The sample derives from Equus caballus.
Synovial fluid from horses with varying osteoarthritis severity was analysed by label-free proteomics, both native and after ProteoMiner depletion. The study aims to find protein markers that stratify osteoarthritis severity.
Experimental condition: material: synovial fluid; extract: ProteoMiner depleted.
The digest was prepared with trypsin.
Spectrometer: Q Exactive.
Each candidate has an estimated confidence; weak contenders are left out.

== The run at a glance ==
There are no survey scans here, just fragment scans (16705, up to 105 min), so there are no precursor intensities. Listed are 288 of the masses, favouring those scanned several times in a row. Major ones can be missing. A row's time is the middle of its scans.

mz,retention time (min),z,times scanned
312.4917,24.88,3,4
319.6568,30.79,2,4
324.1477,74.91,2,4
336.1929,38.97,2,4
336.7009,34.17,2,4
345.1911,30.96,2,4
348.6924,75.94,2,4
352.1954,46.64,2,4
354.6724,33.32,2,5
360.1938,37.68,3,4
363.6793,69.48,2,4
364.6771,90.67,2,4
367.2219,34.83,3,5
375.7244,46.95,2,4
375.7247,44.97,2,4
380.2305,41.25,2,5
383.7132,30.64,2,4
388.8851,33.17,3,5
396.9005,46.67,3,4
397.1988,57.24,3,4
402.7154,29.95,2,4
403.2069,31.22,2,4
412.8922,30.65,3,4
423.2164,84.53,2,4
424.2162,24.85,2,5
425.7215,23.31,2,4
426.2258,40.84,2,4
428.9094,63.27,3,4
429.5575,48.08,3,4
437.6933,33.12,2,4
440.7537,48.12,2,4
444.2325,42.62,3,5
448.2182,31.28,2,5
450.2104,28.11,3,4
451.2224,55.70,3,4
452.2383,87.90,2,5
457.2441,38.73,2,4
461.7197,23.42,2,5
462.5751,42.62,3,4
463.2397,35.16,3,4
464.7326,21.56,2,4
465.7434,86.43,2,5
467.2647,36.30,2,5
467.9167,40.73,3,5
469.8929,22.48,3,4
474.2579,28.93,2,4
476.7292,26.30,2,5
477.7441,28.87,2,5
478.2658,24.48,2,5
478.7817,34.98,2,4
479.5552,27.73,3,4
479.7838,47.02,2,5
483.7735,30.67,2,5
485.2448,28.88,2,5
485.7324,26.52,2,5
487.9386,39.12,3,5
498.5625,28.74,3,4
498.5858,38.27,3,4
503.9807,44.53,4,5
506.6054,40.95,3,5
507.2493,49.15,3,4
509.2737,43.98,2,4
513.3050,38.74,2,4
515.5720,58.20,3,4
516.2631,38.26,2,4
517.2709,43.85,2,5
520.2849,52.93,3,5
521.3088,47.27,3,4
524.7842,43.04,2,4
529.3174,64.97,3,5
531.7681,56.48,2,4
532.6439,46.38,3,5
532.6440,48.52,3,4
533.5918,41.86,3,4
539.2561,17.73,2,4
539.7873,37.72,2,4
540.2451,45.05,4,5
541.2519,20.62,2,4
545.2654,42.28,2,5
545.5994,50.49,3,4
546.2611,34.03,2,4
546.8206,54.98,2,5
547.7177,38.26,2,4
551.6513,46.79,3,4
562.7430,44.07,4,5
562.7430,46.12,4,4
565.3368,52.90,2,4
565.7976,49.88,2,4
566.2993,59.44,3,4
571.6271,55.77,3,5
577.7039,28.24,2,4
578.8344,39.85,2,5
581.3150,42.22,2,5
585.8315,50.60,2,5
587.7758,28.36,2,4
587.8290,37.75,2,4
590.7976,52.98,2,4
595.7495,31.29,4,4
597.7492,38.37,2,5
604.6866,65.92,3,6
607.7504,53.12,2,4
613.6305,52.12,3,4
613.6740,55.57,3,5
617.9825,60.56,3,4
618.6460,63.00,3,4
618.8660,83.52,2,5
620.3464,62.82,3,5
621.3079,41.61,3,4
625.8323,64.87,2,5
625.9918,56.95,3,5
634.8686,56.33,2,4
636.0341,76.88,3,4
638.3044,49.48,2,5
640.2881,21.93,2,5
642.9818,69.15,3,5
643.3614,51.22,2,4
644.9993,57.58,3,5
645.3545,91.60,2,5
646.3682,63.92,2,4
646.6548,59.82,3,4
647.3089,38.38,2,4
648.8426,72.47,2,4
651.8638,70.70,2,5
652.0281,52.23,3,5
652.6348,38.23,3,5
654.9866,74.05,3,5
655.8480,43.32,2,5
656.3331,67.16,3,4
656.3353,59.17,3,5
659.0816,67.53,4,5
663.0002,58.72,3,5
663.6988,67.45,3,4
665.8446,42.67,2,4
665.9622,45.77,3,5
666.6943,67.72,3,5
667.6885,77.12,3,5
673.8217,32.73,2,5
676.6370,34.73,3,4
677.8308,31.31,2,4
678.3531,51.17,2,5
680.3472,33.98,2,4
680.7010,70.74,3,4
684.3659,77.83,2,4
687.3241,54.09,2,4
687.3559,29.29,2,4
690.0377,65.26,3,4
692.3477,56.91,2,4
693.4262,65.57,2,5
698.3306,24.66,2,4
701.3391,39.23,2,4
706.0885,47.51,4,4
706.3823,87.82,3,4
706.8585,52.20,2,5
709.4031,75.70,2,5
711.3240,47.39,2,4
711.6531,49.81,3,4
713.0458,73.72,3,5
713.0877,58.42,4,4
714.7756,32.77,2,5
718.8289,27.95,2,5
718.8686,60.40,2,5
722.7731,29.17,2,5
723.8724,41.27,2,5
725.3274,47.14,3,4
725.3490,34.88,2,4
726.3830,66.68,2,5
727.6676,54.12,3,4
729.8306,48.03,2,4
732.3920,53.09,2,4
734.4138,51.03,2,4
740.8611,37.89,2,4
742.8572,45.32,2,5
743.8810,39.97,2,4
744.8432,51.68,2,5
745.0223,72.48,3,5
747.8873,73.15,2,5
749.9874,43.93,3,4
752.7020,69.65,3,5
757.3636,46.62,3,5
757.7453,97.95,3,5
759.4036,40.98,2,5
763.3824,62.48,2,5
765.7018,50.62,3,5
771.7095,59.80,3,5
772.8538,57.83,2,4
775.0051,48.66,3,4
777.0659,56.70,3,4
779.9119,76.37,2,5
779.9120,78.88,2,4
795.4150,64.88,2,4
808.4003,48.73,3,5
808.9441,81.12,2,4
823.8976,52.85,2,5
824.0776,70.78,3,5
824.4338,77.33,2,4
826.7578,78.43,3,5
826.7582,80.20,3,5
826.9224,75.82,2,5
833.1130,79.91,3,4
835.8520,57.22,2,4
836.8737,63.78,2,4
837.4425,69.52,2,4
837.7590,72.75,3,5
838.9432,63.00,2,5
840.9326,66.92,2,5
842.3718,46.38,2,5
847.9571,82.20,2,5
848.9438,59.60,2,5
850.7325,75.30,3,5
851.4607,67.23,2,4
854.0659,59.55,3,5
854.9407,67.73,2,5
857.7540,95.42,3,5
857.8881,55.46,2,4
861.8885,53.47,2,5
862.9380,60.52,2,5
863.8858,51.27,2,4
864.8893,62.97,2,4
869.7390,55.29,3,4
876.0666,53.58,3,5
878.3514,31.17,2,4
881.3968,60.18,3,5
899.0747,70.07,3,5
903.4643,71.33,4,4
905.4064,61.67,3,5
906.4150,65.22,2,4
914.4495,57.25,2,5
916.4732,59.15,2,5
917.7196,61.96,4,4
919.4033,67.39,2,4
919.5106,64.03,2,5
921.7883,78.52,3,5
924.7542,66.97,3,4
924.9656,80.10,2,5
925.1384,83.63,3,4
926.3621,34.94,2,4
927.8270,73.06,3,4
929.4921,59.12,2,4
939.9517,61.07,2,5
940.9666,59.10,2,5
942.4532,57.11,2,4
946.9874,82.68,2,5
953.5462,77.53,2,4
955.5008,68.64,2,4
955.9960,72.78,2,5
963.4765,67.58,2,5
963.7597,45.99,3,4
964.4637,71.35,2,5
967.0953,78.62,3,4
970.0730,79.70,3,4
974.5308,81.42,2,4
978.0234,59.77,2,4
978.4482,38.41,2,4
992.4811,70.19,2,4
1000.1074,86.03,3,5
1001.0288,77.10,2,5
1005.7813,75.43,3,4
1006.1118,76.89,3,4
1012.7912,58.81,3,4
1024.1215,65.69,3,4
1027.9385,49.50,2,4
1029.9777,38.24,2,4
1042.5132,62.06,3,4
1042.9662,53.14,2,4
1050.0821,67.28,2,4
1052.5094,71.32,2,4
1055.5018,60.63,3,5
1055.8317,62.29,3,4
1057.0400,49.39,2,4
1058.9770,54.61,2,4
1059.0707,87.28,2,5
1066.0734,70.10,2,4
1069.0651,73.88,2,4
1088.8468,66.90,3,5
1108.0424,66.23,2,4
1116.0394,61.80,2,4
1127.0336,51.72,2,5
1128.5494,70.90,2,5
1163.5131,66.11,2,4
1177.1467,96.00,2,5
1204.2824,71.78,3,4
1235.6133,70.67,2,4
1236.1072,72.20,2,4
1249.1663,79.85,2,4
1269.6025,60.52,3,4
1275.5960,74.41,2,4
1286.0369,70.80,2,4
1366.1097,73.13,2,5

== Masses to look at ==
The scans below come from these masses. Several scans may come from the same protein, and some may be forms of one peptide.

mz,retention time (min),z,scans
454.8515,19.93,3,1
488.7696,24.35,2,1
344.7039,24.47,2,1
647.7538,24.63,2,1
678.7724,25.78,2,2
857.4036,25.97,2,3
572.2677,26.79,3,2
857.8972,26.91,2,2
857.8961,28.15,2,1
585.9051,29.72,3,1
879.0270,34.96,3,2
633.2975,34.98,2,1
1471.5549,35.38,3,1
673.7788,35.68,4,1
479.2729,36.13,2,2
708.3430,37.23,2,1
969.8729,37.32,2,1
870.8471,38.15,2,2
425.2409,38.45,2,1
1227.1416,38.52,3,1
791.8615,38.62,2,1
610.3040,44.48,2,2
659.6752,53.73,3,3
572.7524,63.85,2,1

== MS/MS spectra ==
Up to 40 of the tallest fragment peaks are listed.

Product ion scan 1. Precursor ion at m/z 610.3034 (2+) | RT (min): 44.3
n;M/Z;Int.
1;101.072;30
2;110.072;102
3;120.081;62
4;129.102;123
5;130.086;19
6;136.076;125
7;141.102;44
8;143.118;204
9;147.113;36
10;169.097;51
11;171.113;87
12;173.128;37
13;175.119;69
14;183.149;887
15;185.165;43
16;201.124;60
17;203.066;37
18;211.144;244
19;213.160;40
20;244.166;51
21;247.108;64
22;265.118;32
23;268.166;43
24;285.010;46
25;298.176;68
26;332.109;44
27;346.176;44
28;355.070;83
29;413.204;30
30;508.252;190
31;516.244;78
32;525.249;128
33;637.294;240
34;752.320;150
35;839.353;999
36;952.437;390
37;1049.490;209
Candidate: VAPLSDEFREG (prob. 0.99)
From: Apolipoprotein A-I (APOA1, A0A3Q2KK07)
Fragment annotation: 120.081 (imm F); 141.102 (internal AP-CO); 143.118 (a2); 169.097 (internal AP); 171.113 (b2); 173.128 (internal LS-CO); 183.149 (internal PL-CO); 201.124 (internal LS); 203.066 (internal SD); 211.144 (internal PL); 268.166 (b3); 298.176 (internal PLS); 332.109 (internal SDE); 413.204 (internal PLSD); 508.252 (y4); 516.244 (y9-H2O++); 525.249 (y9++); 637.294 (y5); 752.320 (y6); 839.353 (y7); 952.437 (y8); 1049.490 (y9)

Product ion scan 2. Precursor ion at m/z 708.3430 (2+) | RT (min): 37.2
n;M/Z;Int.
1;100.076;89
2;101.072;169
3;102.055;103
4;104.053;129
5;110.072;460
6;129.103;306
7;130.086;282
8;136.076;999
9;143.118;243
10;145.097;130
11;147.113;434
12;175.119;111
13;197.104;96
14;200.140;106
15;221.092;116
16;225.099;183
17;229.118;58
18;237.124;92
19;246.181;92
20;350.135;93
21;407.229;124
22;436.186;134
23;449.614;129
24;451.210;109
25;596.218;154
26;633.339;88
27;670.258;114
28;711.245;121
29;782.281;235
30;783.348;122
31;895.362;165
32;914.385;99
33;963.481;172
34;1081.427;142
Candidate: LDSHGC[Carbamidomethyl]IMQQVK (prob. 0.99)
From: Alpha-2-macroglobulin (A2M, F6QAD8)
Fragment annotation: 101.072 (imm Q); 104.053 (imm M); 110.072 (imm H); 129.103 (y1-H2O); 130.086 (y1-NH3); 147.113 (y1); 229.118 (b2); 246.181 (y2); 633.339 (y5); 670.258 (b6); 783.348 (b7); 914.385 (b8); 963.481 (y8)
Likely also present: ATYGELADC[Carbamidomethyl]C[Carbamidomethyl]EK [z=2] - 436.186 (y3); 596.218 (y4); 711.245 (y5); 782.281 (y6); 895.362 (y7); 1081.427 (y9)

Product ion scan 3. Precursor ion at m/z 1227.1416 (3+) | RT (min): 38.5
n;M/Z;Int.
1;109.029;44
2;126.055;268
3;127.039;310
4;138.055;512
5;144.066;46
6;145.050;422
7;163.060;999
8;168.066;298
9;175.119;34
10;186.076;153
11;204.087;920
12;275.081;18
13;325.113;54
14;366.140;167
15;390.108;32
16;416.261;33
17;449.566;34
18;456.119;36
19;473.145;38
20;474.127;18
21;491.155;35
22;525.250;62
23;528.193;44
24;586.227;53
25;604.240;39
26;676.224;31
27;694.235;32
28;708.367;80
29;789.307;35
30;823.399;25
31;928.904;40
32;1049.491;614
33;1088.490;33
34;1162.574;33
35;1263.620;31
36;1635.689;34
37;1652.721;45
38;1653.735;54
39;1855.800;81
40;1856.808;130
Candidate: C[Carbamidomethyl]N[Glycan:HexNAc2Hex10]DTIPEDYEIQR (prob. 0.90)
From: Cartilage oligomeric matrix protein (COMP, F6U3D3)
Fragment annotation: 138.055 (ox HexNAc fragment); 144.066 (ox HexNAc fragment); 168.066 (ox HexNAc-2H2O); 175.119 (y1); 186.076 (ox HexNAc-H2O); 204.087 (ox HexNAc); 275.081 (b2); 366.140 (ox HexHexNAc); 390.108 (b3); 416.261 (y3); 473.145 (b4-H2O); 474.127 (b4-NH3); 491.155 (b4); 525.250 (y8++); 528.193 (ox Hex2HexNAc); 586.227 (b5-H2O); 604.240 (b5); 708.367 (y5); 823.399 (y6); 1049.491 (y8); 1162.574 (y9); 1263.620 (y10); 1652.721 (Y0); 1653.735 (Y0 iso1); 1855.800 (Y1); 1856.808 (Y1 iso1)

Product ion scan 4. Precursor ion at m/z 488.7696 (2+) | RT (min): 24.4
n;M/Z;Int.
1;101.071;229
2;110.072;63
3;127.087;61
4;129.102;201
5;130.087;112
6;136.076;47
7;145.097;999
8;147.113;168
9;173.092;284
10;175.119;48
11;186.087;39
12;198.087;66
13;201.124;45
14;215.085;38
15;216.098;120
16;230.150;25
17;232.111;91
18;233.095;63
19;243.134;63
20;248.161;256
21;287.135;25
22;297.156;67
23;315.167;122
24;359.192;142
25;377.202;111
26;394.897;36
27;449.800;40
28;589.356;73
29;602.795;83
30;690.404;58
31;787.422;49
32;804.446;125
Candidate: TANTVIQ[Deamidated]TK (prob. 0.99)
From: Inter-alpha-trypsin inhibitor heavy chain 2 (ITIH2, F7DAF6)
Fragment annotation: 129.102 (y1-H2O); 130.087 (y1-NH3); 145.097 (a2); 147.113 (y1); 173.092 (b2); 186.087 (internal AN); 198.087 (internal NT-H2O); 201.124 (internal TV); 216.098 (internal NT); 230.150 (y2-H2O); 243.134 (internal IQ[Deamidated]); 248.161 (y2); 287.135 (b3); 297.156 (internal NTV-H2O); 315.167 (internal NTV); 359.192 (y3-H2O); 377.202 (y3); 589.356 (y5); 690.404 (y6); 787.422 (y7-NH3); 804.446 (y7)

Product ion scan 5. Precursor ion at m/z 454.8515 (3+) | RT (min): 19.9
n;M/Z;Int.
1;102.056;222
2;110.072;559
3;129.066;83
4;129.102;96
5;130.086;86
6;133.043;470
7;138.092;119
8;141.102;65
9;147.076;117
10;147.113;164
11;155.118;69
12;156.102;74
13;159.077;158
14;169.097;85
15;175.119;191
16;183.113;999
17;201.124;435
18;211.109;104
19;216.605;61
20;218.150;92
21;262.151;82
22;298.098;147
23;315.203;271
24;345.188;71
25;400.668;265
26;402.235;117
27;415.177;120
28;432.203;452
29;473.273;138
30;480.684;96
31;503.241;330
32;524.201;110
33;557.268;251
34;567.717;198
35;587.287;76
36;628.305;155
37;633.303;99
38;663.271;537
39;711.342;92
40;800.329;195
Candidate: EVSSC[Carbamidomethyl]HC[Carbamidomethyl]APC[Carbamidomethyl]R (prob. 0.99)
From: Complement component C8 beta chain (C8B, A0A3Q2LBD1)
Fragment annotation: 102.056 (a1); 110.072 (imm H); 133.043 (imm C(cam)); 141.102 (internal AP-CO); 169.097 (internal AP); 175.119 (y1); 201.124 (a2); 211.109 (b2-H2O); 216.605 (y3++); 298.098 (internal C[Carbamidomethyl]H); 400.668 (y6++); 415.177 (y3-NH3); 432.203 (y3); 480.684 (y7++); 503.241 (y4); 524.201 (y8++); 567.717 (y9++); 663.271 (y5); 800.329 (y6)

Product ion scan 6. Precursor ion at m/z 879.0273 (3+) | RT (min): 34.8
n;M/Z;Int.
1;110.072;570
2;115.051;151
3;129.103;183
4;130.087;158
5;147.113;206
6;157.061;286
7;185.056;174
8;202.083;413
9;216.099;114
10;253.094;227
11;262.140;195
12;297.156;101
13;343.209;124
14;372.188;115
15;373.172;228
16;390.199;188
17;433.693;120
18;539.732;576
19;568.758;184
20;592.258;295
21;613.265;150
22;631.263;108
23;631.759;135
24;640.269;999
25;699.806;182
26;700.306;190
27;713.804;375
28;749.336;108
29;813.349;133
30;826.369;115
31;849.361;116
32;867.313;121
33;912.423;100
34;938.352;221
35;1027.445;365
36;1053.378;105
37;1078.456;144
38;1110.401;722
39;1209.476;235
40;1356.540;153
Candidate: SNPDQRDVDHDFVGDAC[Carbamidomethyl]DSDQDK (prob. 0.99)
From: Cartilage oligomeric matrix protein (COMP, F6U3D3)
Fragment annotation: 110.072 (imm H); 129.103 (y1-H2O); 130.087 (y1-NH3); 147.113 (y1); 185.056 (b2-NH3); 202.083 (b2); 253.094 (internal DH); 262.140 (y2); 372.188 (y3-H2O); 373.172 (y3-NH3); 390.199 (y3); 592.258 (y5); 631.263 (b11-H2O++); 631.759 (b11-NH3++); 640.269 (b11++); 713.804 (b12++); 813.349 (b7); 849.361 (b15++); 867.313 (y7); 912.423 (b8); 938.352 (y8); 1027.445 (b9); 1053.378 (y9); 1110.401 (y10); 1209.476 (y11); 1356.540 (y12)

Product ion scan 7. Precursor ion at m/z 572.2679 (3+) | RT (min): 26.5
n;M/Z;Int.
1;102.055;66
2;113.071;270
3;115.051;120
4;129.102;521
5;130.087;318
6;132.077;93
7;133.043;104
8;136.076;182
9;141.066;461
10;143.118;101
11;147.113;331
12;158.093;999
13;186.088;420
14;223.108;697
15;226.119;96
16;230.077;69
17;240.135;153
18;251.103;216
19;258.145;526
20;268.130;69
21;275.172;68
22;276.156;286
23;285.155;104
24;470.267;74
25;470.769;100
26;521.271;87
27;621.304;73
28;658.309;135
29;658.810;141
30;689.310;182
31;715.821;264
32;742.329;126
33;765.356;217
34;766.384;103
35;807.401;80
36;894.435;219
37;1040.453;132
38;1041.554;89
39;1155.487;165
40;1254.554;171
Candidate: NAVDNC[Carbamidomethyl]PRVPNSDQ[Deamidated]K (prob. 0.55) / NAVDNC[Carbamidomethyl]PRVPN[Deamidated]SDQK (prob. 0.45)
Same sequence; the site is what is uncertain.
From: Cartilage oligomeric matrix protein (COMP, F6U3D3)
Fragment annotation, taking the likeliest candidate: 129.102 (y1-H2O); 130.087 (y1-NH3); 133.043 (imm C(cam)); 147.113 (y1); 158.093 (a2); 186.088 (b2); 258.145 (y2-H2O); 268.130 (b3-NH3); 276.156 (y2); 285.155 (b3); 521.271 (y9++); 658.309 (y11++); 658.810 (y11++ iso1); 689.310 (y6); 715.821 (y12++); 765.356 (y13++)

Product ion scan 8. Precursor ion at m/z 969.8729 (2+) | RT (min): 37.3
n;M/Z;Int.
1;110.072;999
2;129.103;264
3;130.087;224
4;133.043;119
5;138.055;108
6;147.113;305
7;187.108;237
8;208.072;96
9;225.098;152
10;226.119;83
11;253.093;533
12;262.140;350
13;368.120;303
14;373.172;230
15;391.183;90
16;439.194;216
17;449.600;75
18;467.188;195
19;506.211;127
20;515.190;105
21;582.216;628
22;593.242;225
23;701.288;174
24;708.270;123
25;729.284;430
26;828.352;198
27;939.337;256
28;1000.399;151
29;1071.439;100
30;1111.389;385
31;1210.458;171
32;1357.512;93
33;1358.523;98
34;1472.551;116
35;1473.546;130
Candidate: DVDHDFVGDAC[Carbamidomethyl]DSDQ[Deamidated]DK (prob. 0.99)
From: Cartilage oligomeric matrix protein (COMP, F6U3D3)
Fragment annotation: 110.072 (imm H); 129.103 (y1-H2O); 130.087 (y1-NH3); 133.043 (imm C(cam)); 147.113 (y1); 187.108 (a2); 225.098 (internal DH-CO); 253.093 (internal DH); 262.140 (y2); 368.120 (internal DHD); 373.172 (y3-H2O); 391.183 (y3); 439.194 (a4); 467.188 (b4); 506.211 (y4); 515.190 (internal DHDF); 582.216 (b5); 593.242 (y5); 701.288 (a6); 708.270 (y6); 729.284 (b6); 828.352 (b7); 939.337 (y8); 1000.399 (b9); 1071.439 (b10); 1111.389 (y10); 1210.458 (y11); 1357.512 (y12); 1358.523 (y12 iso1); 1472.551 (y13); 1473.546 (y13 iso1)

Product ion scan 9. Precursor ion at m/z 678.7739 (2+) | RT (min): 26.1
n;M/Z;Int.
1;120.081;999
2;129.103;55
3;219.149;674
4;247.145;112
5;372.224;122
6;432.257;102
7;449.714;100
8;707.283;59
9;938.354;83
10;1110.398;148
Candidate: FVGDAC[Carbamidomethyl]DSDQDK (prob. 0.90)
From: Cartilage oligomeric matrix protein (COMP, F6U3D3)
Fragment annotation: 120.081 (imm F); 129.103 (y1-H2O); 219.149 (a2); 247.145 (b2); 707.283 (y6); 938.354 (y8); 1110.398 (y10)

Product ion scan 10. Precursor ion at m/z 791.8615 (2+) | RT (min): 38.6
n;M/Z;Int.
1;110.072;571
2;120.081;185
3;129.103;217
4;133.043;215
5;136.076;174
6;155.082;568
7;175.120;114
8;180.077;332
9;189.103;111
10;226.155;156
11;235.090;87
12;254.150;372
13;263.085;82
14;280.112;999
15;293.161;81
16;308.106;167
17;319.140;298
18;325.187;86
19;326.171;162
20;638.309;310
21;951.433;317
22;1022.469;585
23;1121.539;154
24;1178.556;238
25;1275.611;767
Candidate: C[Carbamidomethyl]FPGVAC[Carbamidomethyl]TQTASGAR (prob. 0.90)
From: Cartilage oligomeric matrix protein (COMP, F6U3D3)
Fragment annotation: 120.081 (imm F); 133.043 (a1); 155.082 (internal PG); 175.120 (y1); 254.150 (internal PGV); 280.112 (a2); 308.106 (b2); 325.187 (internal PGVA); 638.309 (y13++); 951.433 (y9); 1022.469 (y10); 1121.539 (y11); 1178.556 (y12); 1275.611 (y13)

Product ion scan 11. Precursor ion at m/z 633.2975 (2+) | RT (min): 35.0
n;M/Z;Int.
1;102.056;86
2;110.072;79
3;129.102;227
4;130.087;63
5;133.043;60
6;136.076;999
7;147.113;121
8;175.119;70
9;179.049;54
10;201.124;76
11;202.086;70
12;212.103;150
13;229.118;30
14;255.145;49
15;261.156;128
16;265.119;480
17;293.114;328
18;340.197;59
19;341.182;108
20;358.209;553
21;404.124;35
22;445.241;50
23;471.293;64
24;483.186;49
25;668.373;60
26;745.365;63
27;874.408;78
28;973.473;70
Candidate: YEVENC[Carbamidomethyl]LPNK (prob. 0.99)
From: Alpha-2-macroglobulin (A2M, F6QAD8)
Fragment annotation: 102.056 (imm E); 129.102 (y1-H2O); 130.087 (y1-NH3); 133.043 (imm C(cam)); 136.076 (imm Y); 147.113 (y1); 201.124 (internal EV-CO); 212.103 (internal PN); 229.118 (internal EV); 261.156 (y2); 265.119 (a2); 293.114 (b2); 340.197 (y3-H2O); 341.182 (y3-NH3); 358.209 (y3); 404.124 (internal ENC[Carbamidomethyl]); 471.293 (y4); 745.365 (y6); 874.408 (y7); 973.473 (y8)

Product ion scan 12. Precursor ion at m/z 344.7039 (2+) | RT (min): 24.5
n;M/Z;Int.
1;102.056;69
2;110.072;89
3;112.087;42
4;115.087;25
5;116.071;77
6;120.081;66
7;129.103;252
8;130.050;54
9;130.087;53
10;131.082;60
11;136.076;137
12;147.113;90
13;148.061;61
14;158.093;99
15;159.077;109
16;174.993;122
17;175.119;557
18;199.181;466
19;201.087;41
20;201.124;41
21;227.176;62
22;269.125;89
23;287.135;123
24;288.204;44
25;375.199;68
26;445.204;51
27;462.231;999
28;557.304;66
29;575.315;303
Candidate: IISGGNK (prob. 0.99)
From: P-type phospholipid transporter (ABCA4, F7CTD0)
Fragment annotation: 129.103 (y1-H2O); 130.087 (y1-NH3); 147.113 (y1); 199.181 (a2); 201.124 (internal IS); 227.176 (b2); 375.199 (y4); 445.204 (y5-NH3); 462.231 (y5); 557.304 (y6-H2O); 575.315 (y6)

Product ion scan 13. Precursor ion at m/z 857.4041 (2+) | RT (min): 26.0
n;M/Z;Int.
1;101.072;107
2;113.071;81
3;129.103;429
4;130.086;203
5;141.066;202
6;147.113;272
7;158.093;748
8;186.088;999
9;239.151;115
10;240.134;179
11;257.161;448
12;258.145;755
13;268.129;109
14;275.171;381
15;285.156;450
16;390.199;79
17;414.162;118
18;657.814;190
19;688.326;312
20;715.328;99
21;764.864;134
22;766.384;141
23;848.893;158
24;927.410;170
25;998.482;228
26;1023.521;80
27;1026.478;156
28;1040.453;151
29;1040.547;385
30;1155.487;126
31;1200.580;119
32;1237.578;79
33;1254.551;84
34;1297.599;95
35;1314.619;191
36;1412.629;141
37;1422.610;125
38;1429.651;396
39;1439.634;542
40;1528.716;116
Candidate: NAVDNC[Carbamidomethyl]PRVPNSDQK (prob. 0.99)
From: Cartilage oligomeric matrix protein (COMP, F6U3D3)
Fragment annotation: 101.072 (imm Q); 129.103 (y1-H2O); 130.086 (y1-NH3); 147.113 (y1); 158.093 (a2); 186.088 (b2); 257.161 (a3); 258.145 (y2-NH3); 268.129 (b3-NH3); 275.171 (y2); 285.156 (b3); 390.199 (y3); 414.162 (internal PNSD); 657.814 (y11++); 688.326 (y6); 715.328 (y12++); 764.864 (y13++); 848.893 (parent-NH3++); 927.410 (b8); 998.482 (a9); 1023.521 (y9-NH3); 1026.478 (b9); 1040.547 (y9); 1200.580 (y10); 1237.578 (b11); 1297.599 (y11-NH3); 1314.619 (y11); 1412.629 (y12-NH3); 1422.610 (b13-NH3); 1429.651 (y12); 1439.634 (b13); 1528.716 (y13)

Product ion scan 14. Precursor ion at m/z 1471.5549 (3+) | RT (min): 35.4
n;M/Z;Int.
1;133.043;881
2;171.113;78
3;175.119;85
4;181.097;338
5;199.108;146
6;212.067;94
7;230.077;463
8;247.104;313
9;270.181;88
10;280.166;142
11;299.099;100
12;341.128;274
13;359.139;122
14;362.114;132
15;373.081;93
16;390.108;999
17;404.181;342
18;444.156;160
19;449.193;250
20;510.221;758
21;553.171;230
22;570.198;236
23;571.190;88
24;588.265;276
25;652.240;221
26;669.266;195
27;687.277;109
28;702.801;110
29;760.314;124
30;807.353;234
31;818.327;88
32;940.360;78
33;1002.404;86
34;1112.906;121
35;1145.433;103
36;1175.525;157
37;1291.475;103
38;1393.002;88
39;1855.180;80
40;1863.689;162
Candidate: DNC[Carbamidomethyl]PTVPNSAQQDSDSDGQGDAC[Carbamidomethyl]DEDDDNDGVPDSRDNC[Carbamidomethyl]R (prob. 0.90)
From: Cartilage oligomeric matrix protein (COMP, F6U3D3)
Fragment annotation: 133.043 (imm C(cam)); 171.113 (internal PT-CO); 175.119 (y1); 181.097 (internal PT-H2O); 199.108 (internal PT); 212.067 (b2-H2O); 230.077 (b2); 341.128 (internal C[Carbamidomethyl]PT-H2O); 359.139 (internal C[Carbamidomethyl]PT); 362.114 (a3); 373.081 (b3-NH3); 390.108 (b3); 404.181 (y6++); 449.193 (y3); 510.221 (y8++); 570.198 (b5-H2O); 588.265 (y10++); 669.266 (b6-H2O); 687.277 (b6); 702.801 (y12++); 760.314 (y13++); 807.353 (y6); 1002.404 (y8-NH3); 1112.906 (y19++); 1175.525 (y10); 1291.475 (y23++); 1855.180 (y34-NH3++); 1863.689 (y34++)

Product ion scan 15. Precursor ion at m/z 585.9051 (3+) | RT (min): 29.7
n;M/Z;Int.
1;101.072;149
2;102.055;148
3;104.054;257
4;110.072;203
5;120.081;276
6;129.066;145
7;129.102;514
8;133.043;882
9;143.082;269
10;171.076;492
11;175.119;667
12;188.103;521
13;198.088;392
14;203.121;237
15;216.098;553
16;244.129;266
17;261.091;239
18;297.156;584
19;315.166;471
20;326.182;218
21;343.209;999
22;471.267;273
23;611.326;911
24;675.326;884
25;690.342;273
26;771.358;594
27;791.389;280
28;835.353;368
Candidate: NTVMEC[Carbamidomethyl]DAC[Carbamidomethyl]GM[Oxidation]QPAR (prob. 0.99)
From: Cartilage oligomeric matrix protein (COMP, F6U3D3)
Fragment annotation: 101.072 (imm Q); 102.055 (imm E); 104.054 (imm M); 133.043 (imm C(cam)); 175.119 (y1); 188.103 (a2); 198.088 (b2-H2O); 216.098 (b2); 261.091 (internal ME); 297.156 (b3-H2O); 315.166 (b3); 326.182 (y3-NH3); 343.209 (y3); 471.267 (y4); 611.326 (y6-CH4SO); 675.326 (y6); 771.358 (y7-CH4SO); 835.353 (y7)

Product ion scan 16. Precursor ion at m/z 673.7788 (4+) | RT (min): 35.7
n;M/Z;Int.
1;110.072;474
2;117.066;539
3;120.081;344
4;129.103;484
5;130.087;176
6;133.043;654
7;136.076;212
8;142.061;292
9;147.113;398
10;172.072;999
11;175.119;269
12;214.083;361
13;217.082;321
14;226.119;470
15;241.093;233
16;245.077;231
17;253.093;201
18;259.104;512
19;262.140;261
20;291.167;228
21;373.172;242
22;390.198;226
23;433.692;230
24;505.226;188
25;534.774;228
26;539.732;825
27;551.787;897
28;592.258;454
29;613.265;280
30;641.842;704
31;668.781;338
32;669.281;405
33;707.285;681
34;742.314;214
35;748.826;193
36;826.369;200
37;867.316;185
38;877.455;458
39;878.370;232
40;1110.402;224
Relative to scan 6, the neutral mass is about 57.03 Da heavier. The peaks in common include scan 6's y1, y2, y3, y5, y7 and y10. Moved by the same mass, divided by the ion's charge: scan 6's b2 to 259.104, b11++ to 668.781, b12++ to 742.314.
Candidate: [Carbamidomethyl]-SNPDQRDVDHDFVGDAC[Carbamidomethyl]DSDQDK (prob. 0.75) / other (prob. 0.25)
From: Cartilage oligomeric matrix protein (COMP, F6U3D3), if the peptide is right
Fragment annotation: 110.072 (imm H); 117.066 (a1); 120.081 (imm F); 129.103 (y1-H2O); 130.087 (y1-NH3); 133.043 (imm C(cam)); 147.113 (y1); 241.093 (b2-H2O); 253.093 (internal DH); 259.104 (b2); 262.140 (y2); 373.172 (y3-NH3); 390.198 (y3); 505.226 (y4); 592.258 (y5); 668.781 (b11++); 669.281 (b11++ iso1); 707.285 (y6); 742.314 (b12++); 867.316 (y7); 1110.402 (y10)

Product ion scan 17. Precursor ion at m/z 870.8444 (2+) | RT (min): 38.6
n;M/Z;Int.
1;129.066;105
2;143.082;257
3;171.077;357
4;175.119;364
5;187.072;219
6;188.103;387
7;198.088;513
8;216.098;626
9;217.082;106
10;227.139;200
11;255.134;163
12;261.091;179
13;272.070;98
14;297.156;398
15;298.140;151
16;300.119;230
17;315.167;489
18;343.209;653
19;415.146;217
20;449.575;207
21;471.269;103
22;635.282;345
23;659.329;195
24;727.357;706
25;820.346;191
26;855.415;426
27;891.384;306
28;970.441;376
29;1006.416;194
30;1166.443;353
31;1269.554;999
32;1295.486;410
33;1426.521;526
Compared with scan 15, this peptide measures about 15.02 Da lighter. The peaks in common include scan 15's b2, b3, y1 and y3. Shifted by that mass: scan 15's y7 to 820.346.
Candidate: NTVMEC[Carbamidomethyl]DAC[Carbamidomethyl]GMQ[Deamidated]PAR (prob. 0.65) / other (prob. 0.35)
From: Cartilage oligomeric matrix protein (COMP, F6U3D3), if the peptide is right
Fragment annotation: 175.119 (y1); 187.072 (internal DA); 188.103 (a2); 198.088 (b2-H2O); 216.098 (b2); 261.091 (internal ME); 297.156 (b3-H2O); 298.140 (b3-NH3); 315.167 (b3); 343.209 (y3); 820.346 (y7); 891.384 (y8); 1006.416 (y9); 1166.443 (y10); 1295.486 (y11); 1426.521 (y12)

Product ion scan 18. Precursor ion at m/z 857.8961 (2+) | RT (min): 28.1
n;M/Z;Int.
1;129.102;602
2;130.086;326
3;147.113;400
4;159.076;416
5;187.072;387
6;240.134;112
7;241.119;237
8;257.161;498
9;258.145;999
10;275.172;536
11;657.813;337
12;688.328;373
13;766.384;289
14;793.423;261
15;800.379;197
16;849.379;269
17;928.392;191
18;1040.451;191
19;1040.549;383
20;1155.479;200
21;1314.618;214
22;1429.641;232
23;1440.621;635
Against scan 13, the neutral mass is about 0.98 Da heavier. Shared peaks include scan 13's y1, y2, y6, y9, y11, y11++ and y12. Shifted by that mass: that scan's b2 to 187.072, b8 to 928.392, b13 to 1440.621.
Candidate: N[Deamidated]AVDNC[Carbamidomethyl]PRVPNSDQK (prob. 0.99)
From: Cartilage oligomeric matrix protein (COMP, F6U3D3)
Fragment annotation: 129.102 (y1-H2O); 130.086 (y1-NH3); 147.113 (y1); 159.076 (a2); 187.072 (b2); 257.161 (y2-H2O); 258.145 (a3); 275.172 (y2); 657.813 (y11++); 688.328 (y6); 800.379 (y14++); 849.379 (parent-NH3++); 928.392 (b8); 1040.549 (y9); 1314.618 (y11); 1429.641 (y12); 1440.621 (b13)

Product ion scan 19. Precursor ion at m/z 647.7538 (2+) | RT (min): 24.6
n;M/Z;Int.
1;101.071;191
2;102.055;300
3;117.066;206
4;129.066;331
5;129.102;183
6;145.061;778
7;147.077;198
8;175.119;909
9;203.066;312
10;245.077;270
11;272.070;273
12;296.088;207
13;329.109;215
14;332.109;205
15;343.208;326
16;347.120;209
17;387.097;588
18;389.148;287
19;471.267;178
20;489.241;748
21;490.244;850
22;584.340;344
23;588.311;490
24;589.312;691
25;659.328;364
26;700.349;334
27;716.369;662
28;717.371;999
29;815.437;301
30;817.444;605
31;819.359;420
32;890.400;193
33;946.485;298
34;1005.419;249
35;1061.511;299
Against scan 15, this peptide measures about 461.20 Da lighter. Recurring here: scan 15's y1, y3 and y4.
Candidate: EC[Carbamidomethyl]DAC[Carbamidomethyl]GMQPAR (prob. 0.99)
From: Cartilage oligomeric matrix protein (COMP, F6U3D3)
Fragment annotation: 101.071 (imm Q); 102.055 (a1); 175.119 (y1); 272.070 (b2-H2O); 343.208 (y3); 387.097 (b3-H2O); 471.267 (y4); 659.328 (y6); 819.359 (y7); 890.400 (y8); 1005.419 (y9)

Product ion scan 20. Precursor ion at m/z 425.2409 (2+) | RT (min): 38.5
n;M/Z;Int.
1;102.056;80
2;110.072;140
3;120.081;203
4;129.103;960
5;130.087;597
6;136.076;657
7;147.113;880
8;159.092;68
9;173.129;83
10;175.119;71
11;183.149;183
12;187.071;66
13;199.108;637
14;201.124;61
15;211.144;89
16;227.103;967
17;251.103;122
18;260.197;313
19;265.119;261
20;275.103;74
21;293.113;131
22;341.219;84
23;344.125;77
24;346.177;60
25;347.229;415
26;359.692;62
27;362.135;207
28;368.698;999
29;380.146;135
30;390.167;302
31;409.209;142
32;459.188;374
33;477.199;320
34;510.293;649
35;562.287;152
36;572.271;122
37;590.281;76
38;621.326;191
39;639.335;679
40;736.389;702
Candidate: TYDPLIK (prob. 0.90)
From: Semaphorin 3D (SEMA3D, A0A9L0R1D2)
Fragment annotation: 129.103 (y1-H2O); 130.087 (y1-NH3); 136.076 (imm Y); 147.113 (y1); 260.197 (y2); 265.119 (b2); 362.135 (b3-H2O); 380.146 (b3); 459.188 (b4-H2O); 477.199 (b4); 562.287 (a5); 572.271 (b5-H2O); 590.281 (b5)

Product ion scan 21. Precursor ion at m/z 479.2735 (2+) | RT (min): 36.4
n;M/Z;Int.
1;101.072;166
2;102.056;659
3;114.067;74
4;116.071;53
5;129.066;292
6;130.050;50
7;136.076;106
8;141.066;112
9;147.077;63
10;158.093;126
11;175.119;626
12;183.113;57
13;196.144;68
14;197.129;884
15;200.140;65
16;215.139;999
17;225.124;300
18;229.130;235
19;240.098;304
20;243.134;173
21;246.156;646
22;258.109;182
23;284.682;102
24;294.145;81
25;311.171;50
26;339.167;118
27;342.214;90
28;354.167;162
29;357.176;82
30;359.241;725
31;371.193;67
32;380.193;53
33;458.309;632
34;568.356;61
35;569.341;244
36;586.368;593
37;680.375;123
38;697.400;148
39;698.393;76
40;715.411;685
Candidate: ELNELIAR (prob. 0.98)
From: Calmodulin like 5 (CALML5, A0A9L0RU14)
Fragment annotation: 102.056 (a1); 158.093 (y1-NH3); 175.119 (y1); 215.139 (a2); 225.124 (b2-H2O); 229.130 (y2-NH3); 243.134 (b2); 246.156 (y2); 339.167 (b3-H2O); 342.214 (y3-NH3); 357.176 (b3); 359.241 (y3); 697.400 (y6-H2O); 715.411 (y6)

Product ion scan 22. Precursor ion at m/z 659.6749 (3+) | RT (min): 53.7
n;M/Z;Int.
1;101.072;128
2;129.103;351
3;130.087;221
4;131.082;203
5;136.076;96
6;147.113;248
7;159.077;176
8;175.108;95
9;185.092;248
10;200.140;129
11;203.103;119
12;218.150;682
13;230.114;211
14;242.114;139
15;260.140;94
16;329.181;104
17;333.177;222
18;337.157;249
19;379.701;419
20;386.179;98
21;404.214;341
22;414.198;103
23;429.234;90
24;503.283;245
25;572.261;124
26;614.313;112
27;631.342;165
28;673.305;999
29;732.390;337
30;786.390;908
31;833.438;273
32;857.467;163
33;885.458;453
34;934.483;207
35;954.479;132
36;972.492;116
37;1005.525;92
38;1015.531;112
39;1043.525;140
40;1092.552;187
Candidate: TWRNDLVSATTTQVADAK (prob. 0.99)
From: Inter-alpha-trypsin inhibitor heavy chain 2 (ITIH2, F7DAF6)
Fragment annotation: 101.072 (imm Q); 129.103 (y1-H2O); 130.087 (y1-NH3); 131.082 (internal SA-CO); 147.113 (y1); 159.077 (internal SA); 175.108 (internal TT-CO); 185.092 (internal TT-H2O); 200.140 (y2-H2O); 203.103 (internal TT); 218.150 (y2); 230.114 (internal TQ); 260.140 (a2); 329.181 (internal TQV); 333.177 (y3); 337.157 (b5++); 386.179 (internal RND); 404.214 (y4); 414.198 (internal QVAD); 503.283 (y5); 572.261 (internal WRND); 614.313 (y6-NH3); 631.342 (y6); 673.305 (b5); 732.390 (y7); 786.390 (b6); 833.438 (y8); 857.467 (a7); 885.458 (b7); 934.483 (y9); 954.479 (b8-H2O); 972.492 (b8); 1005.525 (y10); 1015.531 (a9); 1043.525 (b9); 1092.552 (y11)

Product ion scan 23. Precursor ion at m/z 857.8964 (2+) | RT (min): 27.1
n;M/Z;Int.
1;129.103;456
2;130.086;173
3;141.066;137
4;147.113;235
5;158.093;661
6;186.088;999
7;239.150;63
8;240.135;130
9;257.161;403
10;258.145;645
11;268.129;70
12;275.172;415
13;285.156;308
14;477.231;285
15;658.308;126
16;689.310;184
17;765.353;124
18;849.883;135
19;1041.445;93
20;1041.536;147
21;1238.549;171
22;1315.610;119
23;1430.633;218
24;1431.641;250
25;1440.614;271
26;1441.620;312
Same precursor as scan 18. A modification may sit on another residue here, which would move the fragments between the two sites. The peaks in common include that scan's b13, y1 and y2.
Candidate: NAVDNC[Carbamidomethyl]PRVPN[Deamidated]SDQK (prob. 0.99)
From: Cartilage oligomeric matrix protein (COMP, F6U3D3)
Fragment annotation: 129.103 (y1-H2O); 130.086 (y1-NH3); 147.113 (y1); 158.093 (a2); 186.088 (b2); 257.161 (a3); 258.145 (y2-NH3); 268.129 (b3-NH3); 275.172 (y2); 285.156 (b3); 477.231 (y4); 658.308 (y11++); 689.310 (y6); 765.353 (y13++); 1041.536 (y9); 1238.549 (b11); 1315.610 (y11); 1430.633 (y12); 1431.641 (y12 iso1); 1440.614 (b13); 1441.620 (b13 iso1)

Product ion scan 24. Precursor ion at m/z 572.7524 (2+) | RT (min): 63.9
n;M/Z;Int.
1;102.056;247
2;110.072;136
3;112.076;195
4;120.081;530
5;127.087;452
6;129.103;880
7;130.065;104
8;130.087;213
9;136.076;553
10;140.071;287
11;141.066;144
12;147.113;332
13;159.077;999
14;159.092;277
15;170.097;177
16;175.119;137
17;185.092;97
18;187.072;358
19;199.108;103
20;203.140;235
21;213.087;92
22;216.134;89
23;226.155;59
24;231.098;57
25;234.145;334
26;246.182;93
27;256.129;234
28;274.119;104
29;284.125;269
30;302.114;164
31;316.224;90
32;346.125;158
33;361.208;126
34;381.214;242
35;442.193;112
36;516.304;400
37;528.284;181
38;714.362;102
Candidate: DAEDWFFSK (prob. 0.98)
From: Keratin, type I cytoskeletal 17 (KRT17, Q04695, Homo sapiens) (or a close relative), a common contaminant
Fragment annotation: 102.056 (imm E); 120.081 (imm F); 129.103 (y1-H2O); 130.087 (y1-NH3); 147.113 (y1); 159.077 (a2); 159.092 (imm W); 187.072 (b2); 216.134 (y2-H2O); 234.145 (y2); 256.129 (y4-NH3++); 274.119 (internal DW-CO); 302.114 (internal DW); 381.214 (y3); 528.284 (y4); 714.362 (y5)

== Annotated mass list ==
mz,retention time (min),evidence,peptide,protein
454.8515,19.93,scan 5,EVSSC[Carbamidomethyl]HC[Carbamidomethyl]APC[Carbamidomethyl]R,C8B
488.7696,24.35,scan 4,TANTVIQ[Deamidated]TK,ITIH2
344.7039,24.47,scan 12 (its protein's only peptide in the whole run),IISGGNK,ABCA4 (rests on one peptide)
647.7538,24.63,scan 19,EC[Carbamidomethyl]DAC[Carbamidomethyl]GMQPAR,COMP
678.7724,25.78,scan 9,FVGDAC[Carbamidomethyl]DSDQDK,COMP
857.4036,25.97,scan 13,NAVDNC[Carbamidomethyl]PRVPNSDQK,COMP
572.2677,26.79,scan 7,NAVDNC[Carbamidomethyl]PRVPNSDQ[Deamidated]K (site uncertain),COMP
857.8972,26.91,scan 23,NAVDNC[Carbamidomethyl]PRVPN[Deamidated]SDQK,COMP
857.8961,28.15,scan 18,N[Deamidated]AVDNC[Carbamidomethyl]PRVPNSDQK,COMP
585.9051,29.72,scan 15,NTVMEC[Carbamidomethyl]DAC[Carbamidomethyl]GM[Oxidation]QPAR,COMP
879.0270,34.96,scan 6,SNPDQRDVDHDFVGDAC[Carbamidomethyl]DSDQDK,COMP
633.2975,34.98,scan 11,YEVENC[Carbamidomethyl]LPNK,A2M
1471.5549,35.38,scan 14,DNC[Carbamidomethyl]PTVPNSAQQDSDSDGQGDAC[Carbamidomethyl]DEDDDNDGVPDSRDNC[Carbamidomethyl]R,COMP
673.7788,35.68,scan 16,[Carbamidomethyl]-SNPDQRDVDHDFVGDAC[Carbamidomethyl]DSDQDK (uncertain),"COMP, if the peptide is right"
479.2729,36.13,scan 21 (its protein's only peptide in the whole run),ELNELIAR,CALML5 (rests on one peptide)
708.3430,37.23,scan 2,LDSHGC[Carbamidomethyl]IMQQVK,A2M
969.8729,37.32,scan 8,DVDHDFVGDAC[Carbamidomethyl]DSDQ[Deamidated]DK,COMP
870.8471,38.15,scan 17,NTVMEC[Carbamidomethyl]DAC[Carbamidomethyl]GMQ[Deamidated]PAR (uncertain),"COMP, if the peptide is right"
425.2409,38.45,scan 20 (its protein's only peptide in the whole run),TYDPLIK,SEMA3D (rests on one peptide)
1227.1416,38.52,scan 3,C[Carbamidomethyl]N[Glycan:HexNAc2Hex10]DTIPEDYEIQR,COMP
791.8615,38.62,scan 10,C[Carbamidomethyl]FPGVAC[Carbamidomethyl]TQTASGAR,COMP
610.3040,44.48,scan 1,VAPLSDEFREG,APOA1
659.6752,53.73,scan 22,TWRNDLVSATTTQVADAK,ITIH2
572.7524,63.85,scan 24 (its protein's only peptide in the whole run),DAEDWFFSK,"KRT17 of Homo sapiens (or a close relative), a contaminant (rests on one peptide)"

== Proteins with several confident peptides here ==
- Scans 2 and 11: 2 peptides of Alpha-2-macroglobulin (A2M, F6QAD8). These scans cover residues 294-305 and 560-569 of its 1467 residues.
- Scans 3, 6, 7, 8, 9, 10, 13, 14, 15, 18, 19 and 23: 9 peptides of Cartilage oligomeric matrix protein (COMP, F6U3D3). These scans cover residues 69-83, 100-114, 386-400, 418-440, 450-489 and 745-757 of its 761 residues. Scans 16 and 17 may belong here too.
- Scans 4 and 22: 2 peptides of Inter-alpha-trypsin inhibitor heavy chain 2 (ITIH2, F7DAF6). These scans cover residues 85-93 and 357-374 of its 946 residues.